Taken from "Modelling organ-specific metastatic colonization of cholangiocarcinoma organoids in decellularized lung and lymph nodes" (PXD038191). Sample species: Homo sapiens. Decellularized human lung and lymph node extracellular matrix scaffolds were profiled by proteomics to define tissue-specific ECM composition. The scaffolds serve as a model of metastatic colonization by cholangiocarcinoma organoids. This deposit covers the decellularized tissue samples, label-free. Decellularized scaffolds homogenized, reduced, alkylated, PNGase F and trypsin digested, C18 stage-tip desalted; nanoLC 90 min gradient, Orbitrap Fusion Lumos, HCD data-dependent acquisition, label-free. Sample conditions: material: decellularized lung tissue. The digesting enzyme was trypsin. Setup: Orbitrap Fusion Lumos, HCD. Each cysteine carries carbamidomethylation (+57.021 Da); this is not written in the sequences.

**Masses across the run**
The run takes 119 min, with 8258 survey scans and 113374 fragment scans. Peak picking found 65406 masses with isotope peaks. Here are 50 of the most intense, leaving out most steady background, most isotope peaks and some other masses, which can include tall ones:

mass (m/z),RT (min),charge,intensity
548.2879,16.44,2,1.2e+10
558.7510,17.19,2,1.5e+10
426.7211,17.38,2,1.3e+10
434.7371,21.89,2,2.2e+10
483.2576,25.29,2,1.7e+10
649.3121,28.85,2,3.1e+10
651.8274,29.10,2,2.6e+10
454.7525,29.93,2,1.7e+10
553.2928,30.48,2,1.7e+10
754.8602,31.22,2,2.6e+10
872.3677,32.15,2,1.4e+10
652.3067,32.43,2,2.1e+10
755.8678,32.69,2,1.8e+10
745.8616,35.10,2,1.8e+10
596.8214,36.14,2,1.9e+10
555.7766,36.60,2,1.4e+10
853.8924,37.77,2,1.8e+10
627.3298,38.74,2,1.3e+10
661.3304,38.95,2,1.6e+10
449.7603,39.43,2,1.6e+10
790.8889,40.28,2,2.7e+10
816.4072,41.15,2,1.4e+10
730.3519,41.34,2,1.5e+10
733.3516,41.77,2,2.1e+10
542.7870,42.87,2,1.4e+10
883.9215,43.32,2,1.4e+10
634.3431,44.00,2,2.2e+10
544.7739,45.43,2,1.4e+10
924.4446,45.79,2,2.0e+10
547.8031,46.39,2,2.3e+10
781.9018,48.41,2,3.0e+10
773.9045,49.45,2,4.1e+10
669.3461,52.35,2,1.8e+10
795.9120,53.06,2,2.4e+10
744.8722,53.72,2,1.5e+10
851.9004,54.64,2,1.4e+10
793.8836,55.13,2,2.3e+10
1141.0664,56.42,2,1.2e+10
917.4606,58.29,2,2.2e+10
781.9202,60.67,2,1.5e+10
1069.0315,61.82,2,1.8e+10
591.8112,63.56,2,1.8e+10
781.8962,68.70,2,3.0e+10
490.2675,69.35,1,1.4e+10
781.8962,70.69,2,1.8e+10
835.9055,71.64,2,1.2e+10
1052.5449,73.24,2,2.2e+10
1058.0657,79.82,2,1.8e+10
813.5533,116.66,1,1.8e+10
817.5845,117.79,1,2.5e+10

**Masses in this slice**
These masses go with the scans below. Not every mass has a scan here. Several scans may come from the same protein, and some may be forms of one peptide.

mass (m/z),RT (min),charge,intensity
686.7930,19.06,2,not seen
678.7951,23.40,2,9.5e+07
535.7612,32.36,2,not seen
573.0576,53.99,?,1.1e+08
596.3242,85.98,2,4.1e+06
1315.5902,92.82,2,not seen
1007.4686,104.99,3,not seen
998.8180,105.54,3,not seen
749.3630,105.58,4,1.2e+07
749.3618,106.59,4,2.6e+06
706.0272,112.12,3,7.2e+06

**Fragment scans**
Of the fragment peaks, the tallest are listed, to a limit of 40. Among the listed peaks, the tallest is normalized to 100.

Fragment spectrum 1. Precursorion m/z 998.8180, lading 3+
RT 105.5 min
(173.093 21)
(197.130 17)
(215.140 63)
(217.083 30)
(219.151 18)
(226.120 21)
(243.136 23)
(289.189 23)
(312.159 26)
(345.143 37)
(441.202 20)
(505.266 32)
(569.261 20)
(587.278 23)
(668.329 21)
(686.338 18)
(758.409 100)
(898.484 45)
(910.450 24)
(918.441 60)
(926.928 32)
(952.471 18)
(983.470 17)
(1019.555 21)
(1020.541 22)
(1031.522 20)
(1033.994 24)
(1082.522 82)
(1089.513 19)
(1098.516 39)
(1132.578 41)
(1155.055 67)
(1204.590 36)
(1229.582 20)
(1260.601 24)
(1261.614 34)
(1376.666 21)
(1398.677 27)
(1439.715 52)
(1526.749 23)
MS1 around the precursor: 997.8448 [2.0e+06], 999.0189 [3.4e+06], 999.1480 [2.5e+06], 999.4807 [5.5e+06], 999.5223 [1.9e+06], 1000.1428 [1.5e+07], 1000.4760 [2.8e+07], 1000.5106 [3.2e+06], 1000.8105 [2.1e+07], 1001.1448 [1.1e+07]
Labelled peaks: 289.189 -> y3 +AAK; 505.266 -> y5 +TD; 758.409 -> y8 +PGV; 918.441 -> y9 +C; 1031.522 -> y10 +L; 1132.578 -> y11 +T; 1261.614 -> y12 +E; 1398.677 -> y13 +H; 926.928 -> y17^2; 983.470 -> y18^2 +L; 1033.994 -> y19^2 +T; 1098.516 -> y20^2 +E; 1155.055 -> y21^2 +L; 1204.590 -> y22^2 +V; 1376.666 -> y25^2 +SEQ; 243.136 -> b2 +EL; 587.278 -> b5 +SEQ; 686.338 -> b6 +V; 1089.513 -> y20-H2O^2; 312.159 -> b3-H2O; 441.202 -> b4-H2O; 569.261 -> b5-H2O; 668.329 -> b6-H2O; 910.450 -> b8-H2O; 215.140 -> a2; 217.083 -> internal-SE; 345.143 -> internal-SEQ
What it could be:
1) ELSEQVLETLHDAMHETLCPGVTDAAK: 99%
Protein: Collagen alpha-3(VI) chain (COL6A3, P12111)

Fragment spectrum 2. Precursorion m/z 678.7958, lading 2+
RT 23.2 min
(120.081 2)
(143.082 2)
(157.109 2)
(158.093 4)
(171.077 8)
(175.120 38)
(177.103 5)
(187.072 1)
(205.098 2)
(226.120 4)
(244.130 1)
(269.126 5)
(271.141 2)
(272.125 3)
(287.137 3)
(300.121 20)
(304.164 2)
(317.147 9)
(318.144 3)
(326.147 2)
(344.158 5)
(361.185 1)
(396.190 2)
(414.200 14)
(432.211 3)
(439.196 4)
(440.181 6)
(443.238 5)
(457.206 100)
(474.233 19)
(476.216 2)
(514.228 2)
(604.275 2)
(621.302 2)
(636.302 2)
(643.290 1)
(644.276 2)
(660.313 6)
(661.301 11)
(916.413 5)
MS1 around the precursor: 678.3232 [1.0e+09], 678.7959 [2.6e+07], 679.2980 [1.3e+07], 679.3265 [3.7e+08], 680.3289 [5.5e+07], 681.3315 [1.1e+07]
Labelled peaks: 175.120 -> y1 +R; 304.164 -> y2 +E; 432.211 -> y3 +Q; 916.413 -> y8; 157.109 -> y1-H2O; 158.093 -> y1-NH3; 287.137 -> y2-NH3
What it could be:
1) GDPGNPGQDSQER: 90%
Protein: Collagen alpha-3(VI) chain (COL6A3, P12111)

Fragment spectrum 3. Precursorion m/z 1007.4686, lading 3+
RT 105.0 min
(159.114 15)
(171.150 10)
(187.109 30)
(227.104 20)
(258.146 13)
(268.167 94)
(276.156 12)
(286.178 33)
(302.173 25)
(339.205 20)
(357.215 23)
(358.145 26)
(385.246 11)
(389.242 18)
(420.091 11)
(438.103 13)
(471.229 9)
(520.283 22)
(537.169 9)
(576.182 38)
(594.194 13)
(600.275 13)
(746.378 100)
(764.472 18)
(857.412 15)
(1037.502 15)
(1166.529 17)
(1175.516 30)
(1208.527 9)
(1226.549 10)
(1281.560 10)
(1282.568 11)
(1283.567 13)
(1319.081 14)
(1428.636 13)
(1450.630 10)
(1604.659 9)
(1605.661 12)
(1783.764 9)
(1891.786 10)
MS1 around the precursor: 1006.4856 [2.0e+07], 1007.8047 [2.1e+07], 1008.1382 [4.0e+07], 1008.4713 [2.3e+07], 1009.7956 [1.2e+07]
Labelled peaks: 276.156 -> y2 +EK; 389.242 -> y3 +L; 520.283 -> y4 +M; 746.378 -> y6 +PE; 1037.502 -> y8 +YQ; 1281.560 -> y10 +DE; 1428.636 -> y11 +F; 1783.764 -> y14 +AFD(na); 1175.516 -> y20^2; 187.109 -> b2 +VS; 286.178 -> b3 +V; 385.246 -> b4 +V; 258.146 -> y2-H2O; 857.412 -> y7-NH3; 268.167 -> b3-H2O; 159.114 -> a2; 227.104 -> internal-PE; 357.215 -> internal-SVVA; 358.145 -> internal-PEM; 471.229 -> internal-PEML; 600.275 -> internal-PEMLE; 1282.568 -> y10 13C; 1283.567 -> y10 13C2
What it could be:
1) VSVVANTPSGPVEAFDFDEYQPEMLEK plus a sodium ion in place of a proton (+21.982 Da), site not determined: 90%
Protein: Collagen alpha-3(VI) chain (COL6A3, P12111)

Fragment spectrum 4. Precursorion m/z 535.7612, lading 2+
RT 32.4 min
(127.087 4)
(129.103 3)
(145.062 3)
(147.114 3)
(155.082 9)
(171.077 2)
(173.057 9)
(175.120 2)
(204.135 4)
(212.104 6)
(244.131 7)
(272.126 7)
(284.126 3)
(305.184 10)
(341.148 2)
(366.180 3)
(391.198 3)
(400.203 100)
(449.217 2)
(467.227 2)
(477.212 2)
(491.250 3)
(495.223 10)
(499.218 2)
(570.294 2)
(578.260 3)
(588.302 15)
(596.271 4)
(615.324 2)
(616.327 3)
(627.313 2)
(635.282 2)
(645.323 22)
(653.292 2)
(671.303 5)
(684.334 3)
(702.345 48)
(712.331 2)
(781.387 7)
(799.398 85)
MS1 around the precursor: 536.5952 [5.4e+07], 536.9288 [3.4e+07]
Labelled peaks: 147.114 -> y1 +K; 204.135 -> y2 +G; 305.184 -> y3 +T; 491.250 -> y5 +GE; 588.302 -> y6 +P; 645.323 -> y7 +G; 702.345 -> y8 +G; 799.398 -> y9 +P; 400.203 -> y9^2; 173.057 -> b2 +DG; 272.126 -> b3 +V; 129.103 -> y1-H2O; 570.294 -> y6-H2O; 627.313 -> y7-H2O; 684.334 -> y8-H2O; 781.387 -> y9-H2O; 391.198 -> y9-H2O^2; 145.062 -> a2; 244.131 -> a3; 127.087 -> internal-PG-CO; 155.082 -> internal-PG; 212.104 -> internal-PGG; 284.126 -> internal-PGE; 341.148 -> internal-GPGE; 366.180 -> internal-PGGPG; 495.223 -> internal-PGGPGE
What it could be:
1) DGVPGGPGETGK: 99%
Protein: Collagen alpha-3(VI) chain (COL6A3, P12111)

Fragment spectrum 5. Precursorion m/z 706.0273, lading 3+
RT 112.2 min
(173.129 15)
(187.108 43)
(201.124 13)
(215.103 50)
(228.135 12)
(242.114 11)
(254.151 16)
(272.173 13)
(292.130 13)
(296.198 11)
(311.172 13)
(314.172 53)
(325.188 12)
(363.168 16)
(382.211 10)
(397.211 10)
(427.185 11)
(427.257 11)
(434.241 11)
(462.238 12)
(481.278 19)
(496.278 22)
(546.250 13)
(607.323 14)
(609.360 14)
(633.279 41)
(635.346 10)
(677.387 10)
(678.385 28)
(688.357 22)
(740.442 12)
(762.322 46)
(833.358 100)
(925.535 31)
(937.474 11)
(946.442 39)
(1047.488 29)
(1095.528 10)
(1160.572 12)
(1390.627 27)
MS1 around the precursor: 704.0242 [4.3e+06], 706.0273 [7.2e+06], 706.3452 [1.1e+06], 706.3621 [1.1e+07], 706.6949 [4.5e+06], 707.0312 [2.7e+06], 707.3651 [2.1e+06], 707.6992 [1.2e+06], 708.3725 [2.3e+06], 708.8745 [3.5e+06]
Labelled peaks: 272.173 -> y2 +PR; 546.250 -> y4 +NC; 633.279 -> y5 +S; 762.322 -> y6 +E; 833.358 -> y7 +A; 946.442 -> y8 +I; 1047.488 -> y9 +T; 1160.572 -> y10 +L; 1390.627 -> y12 +N(deam)D; 215.103 -> b2 +DV; 314.172 -> b3 +V; 427.257 -> b4 +L; 496.278 -> b5-H2O; 609.360 -> b6-H2O; 187.108 -> a2; 173.129 -> internal-LS-CO; 201.124 -> internal-LS
What it could be:
1) DVVLSIVN(deam)DLTIAESNCPR: 95%
Protein: Collagen alpha-3(VI) chain (COL6A3, P12111)

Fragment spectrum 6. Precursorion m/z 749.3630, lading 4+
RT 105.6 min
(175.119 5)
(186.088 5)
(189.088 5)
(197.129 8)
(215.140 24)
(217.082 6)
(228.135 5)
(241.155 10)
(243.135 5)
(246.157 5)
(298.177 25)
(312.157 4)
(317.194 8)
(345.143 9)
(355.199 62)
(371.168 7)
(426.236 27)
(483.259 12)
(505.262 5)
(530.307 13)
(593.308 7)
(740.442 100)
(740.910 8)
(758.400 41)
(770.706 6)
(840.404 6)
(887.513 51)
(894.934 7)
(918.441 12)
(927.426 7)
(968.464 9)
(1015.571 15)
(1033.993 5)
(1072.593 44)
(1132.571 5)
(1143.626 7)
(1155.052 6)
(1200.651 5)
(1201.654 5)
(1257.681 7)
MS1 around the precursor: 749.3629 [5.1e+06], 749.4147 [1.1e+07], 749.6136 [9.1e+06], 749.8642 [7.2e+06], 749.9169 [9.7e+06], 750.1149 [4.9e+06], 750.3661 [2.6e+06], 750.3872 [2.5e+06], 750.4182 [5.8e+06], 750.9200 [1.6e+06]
Same neutral mass as scan 1, at another charge and at about the same time. Shared peaks include scan 1's b2, y5, y8, y9, y11, y19^2 and y21^2.
Labelled peaks: 505.262 -> y5; 758.400 -> y8 +PGV; 918.441 -> y9 +C; 1132.571 -> y11 +TL; 1033.993 -> y19^2; 1155.052 -> y21^2 +LE; 243.135 -> b2 +EL; 312.157 -> b3-H2O; 215.140 -> a2
What it could be:
1) ELSEQVLETLHDAMHETLCPGVTDAAK: 90%
Protein: Collagen alpha-3(VI) chain (COL6A3, P12111)

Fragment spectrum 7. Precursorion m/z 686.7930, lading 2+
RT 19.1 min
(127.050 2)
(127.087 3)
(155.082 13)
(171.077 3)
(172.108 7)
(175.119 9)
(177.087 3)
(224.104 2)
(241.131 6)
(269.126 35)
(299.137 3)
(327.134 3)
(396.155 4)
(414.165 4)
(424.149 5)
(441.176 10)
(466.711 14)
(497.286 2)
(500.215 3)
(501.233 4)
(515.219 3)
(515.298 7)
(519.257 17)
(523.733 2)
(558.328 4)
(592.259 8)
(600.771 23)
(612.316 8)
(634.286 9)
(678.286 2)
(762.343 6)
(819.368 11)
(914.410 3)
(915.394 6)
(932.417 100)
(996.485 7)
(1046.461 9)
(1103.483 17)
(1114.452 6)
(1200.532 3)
Labelled peaks: 175.119 -> y1 +R; 519.257 -> y4 +SQE; 634.286 -> y5 +D; 762.343 -> y6 +Q; 819.368 -> y7 +G; 932.417 -> y8 +P(ox); 466.711 -> y8^2; 1046.461 -> y9 +N; 523.733 -> y9^2; 1103.483 -> y10 +G; 1200.532 -> y11 +P; 600.771 -> y11^2; 327.134 -> b4; 441.176 -> b5 +N; 914.410 -> y8-H2O; 915.394 -> y8-NH3; 515.219 -> y9-NH3^2; 592.259 -> y11-NH3^2; 424.149 -> b5-NH3; 299.137 -> a4; 678.286 -> prec-NH3^2; 127.087 -> internal-PG-CO; 155.082 -> internal-PG; 171.077 -> internal-P(ox)G; 269.126 -> internal-PGN; 414.165 -> internal-P(ox)GQD
What it could be:
1) GDPGNP(ox)GQDSQER: 90%
Protein: Collagen alpha-3(VI) chain (COL6A3, P12111)

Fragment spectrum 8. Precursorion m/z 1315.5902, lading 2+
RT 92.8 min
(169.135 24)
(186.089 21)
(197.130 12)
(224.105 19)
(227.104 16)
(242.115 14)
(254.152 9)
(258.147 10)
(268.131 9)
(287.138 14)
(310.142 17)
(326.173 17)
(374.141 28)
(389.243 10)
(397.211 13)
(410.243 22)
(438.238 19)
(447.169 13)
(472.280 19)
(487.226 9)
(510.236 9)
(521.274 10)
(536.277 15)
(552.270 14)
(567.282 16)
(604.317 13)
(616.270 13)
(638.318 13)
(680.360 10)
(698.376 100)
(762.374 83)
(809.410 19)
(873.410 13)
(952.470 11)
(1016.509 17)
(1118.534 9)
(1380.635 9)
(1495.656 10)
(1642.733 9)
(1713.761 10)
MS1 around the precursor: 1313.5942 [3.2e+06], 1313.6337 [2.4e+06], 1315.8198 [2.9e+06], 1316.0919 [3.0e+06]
Labelled peaks: 389.243 -> y3 +LEK; 536.277 -> y4 +M(ox); 762.374 -> y6 +PE; 186.089 -> b2 +AN; 287.138 -> b3 +T; 258.147 -> y2-H2O; 472.280 -> y4-CH4SO; 698.376 -> y6-CH4SO; 873.410 -> y7-NH3; 1380.635 -> y11-CH4SO; 1642.733 -> y13-CH4SO; 510.236 -> b6-H2O; 224.105 -> internal-PSG-H2O; 242.115 -> internal-PSG; 254.152 -> internal-GPV; 326.173 -> internal-PVE; 374.141 -> internal-PEM(ox); 397.211 -> internal-PVEA; 438.238 -> internal-PSGPV; 487.226 -> internal-PEM(ox)L; 567.282 -> internal-PSGPVE; 616.270 -> internal-PEM(ox)LE
What it could be:
1) ANTPSGPVEAFDFDEYQPEM(ox)LEK: 55%
Protein: Collagen alpha-3(VI) chain (COL6A3, P12111), if the peptide is right

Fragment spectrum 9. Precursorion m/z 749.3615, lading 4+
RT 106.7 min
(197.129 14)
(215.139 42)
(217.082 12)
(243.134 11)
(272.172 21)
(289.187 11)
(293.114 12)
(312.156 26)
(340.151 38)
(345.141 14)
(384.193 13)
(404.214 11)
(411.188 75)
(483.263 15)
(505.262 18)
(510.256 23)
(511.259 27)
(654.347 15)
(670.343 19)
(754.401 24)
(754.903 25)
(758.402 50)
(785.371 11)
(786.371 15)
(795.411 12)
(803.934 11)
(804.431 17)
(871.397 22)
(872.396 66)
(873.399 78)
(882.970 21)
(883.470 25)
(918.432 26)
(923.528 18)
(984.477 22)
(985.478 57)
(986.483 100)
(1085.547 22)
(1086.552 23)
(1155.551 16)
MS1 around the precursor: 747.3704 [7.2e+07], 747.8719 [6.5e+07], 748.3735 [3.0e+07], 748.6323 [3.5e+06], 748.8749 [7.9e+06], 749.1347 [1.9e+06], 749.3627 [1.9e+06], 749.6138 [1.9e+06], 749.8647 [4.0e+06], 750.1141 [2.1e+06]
The same precursor as scan 6. The peaks in common include that scan's b2, y5, y8 and y9.
Labelled peaks: 289.187 -> y3 +AAK; 404.214 -> y4 +D; 505.262 -> y5 +T; 758.402 -> y8 +PGV; 918.432 -> y9 +C; 243.134 -> b2 +EL; 312.156 -> b3-H2O; 215.139 -> a2
What it could be:
1) ELSEQVLETLHDAMHETLCPGVTDAAK: 60%
Protein: Collagen alpha-3(VI) chain (COL6A3, P12111), if the peptide is right

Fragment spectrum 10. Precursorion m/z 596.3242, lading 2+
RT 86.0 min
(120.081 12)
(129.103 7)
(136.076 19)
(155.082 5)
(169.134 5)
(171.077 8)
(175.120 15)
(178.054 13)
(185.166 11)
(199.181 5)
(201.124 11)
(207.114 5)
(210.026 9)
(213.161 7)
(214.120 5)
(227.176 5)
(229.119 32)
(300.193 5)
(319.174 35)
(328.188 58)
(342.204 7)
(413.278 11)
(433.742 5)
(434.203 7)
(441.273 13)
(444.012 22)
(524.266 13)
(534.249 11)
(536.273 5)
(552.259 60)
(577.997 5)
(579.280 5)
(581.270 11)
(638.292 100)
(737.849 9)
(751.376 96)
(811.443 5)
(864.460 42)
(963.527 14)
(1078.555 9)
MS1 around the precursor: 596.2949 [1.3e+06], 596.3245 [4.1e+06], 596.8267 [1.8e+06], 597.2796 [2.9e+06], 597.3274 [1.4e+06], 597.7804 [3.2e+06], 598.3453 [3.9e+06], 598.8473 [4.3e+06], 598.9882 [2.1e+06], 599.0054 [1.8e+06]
Labelled peaks: 175.120 -> y1 +R; 319.174 -> y3 +GS; 434.203 -> y4 +D; 581.270 -> y5 +F; 638.292 -> y6 +G; 751.376 -> y7 +L; 864.460 -> y8 +I; 963.527 -> y9 +V; 1078.555 -> y10 +D; 229.119 -> b2 +LD; 328.188 -> b3 +V; 441.273 -> b4 +I; 201.124 -> a2; 300.193 -> a3; 413.278 -> a4; 185.166 -> internal-VI-CO; 199.181 -> internal-IL-CO; 213.161 -> internal-VI; 227.176 -> internal-IL; 120.081 -> imm F
What it could be:
1) LDVILGFDGSR: 99%
Protein: Collagen alpha-3(VI) chain (COL6A3, P12111)

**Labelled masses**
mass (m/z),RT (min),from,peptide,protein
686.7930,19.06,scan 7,GDPGNP(ox)GQDSQER,COL6A3
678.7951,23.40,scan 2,GDPGNPGQDSQER,COL6A3
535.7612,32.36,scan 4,DGVPGGPGETGK,COL6A3
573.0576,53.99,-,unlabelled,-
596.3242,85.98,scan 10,LDVILGFDGSR,COL6A3
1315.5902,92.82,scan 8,ANTPSGPVEAFDFDEYQPEM(ox)LEK (uncertain),"COL6A3, if the peptide is right"
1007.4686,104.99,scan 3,VSVVANTPSGPVEAFDFDEYQPEMLEK with a sodium ion in place of a proton (+21.982 Da); the site is not settled,COL6A3
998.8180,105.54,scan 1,ELSEQVLETLHDAMHETLCPGVTDAAK,COL6A3
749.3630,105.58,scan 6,ELSEQVLETLHDAMHETLCPGVTDAAK,COL6A3
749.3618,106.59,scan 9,ELSEQVLETLHDAMHETLCPGVTDAAK (uncertain),"COL6A3, if the peptide is right"
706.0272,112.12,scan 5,DVVLSIVN(deam)DLTIAESNCPR,COL6A3

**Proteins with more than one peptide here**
- Scans 1, 2, 3, 4, 5, 6, 7 and 10: 6 peptides of Collagen alpha-3(VI) chain (COL6A3, P12111). These scans cover residues 1807-1833, 1837-1847, 1887-1913, 2155-2167, 2185-2196 and 2423-2441 of its 3177 residues. Scans 8 and 9 may belong here too.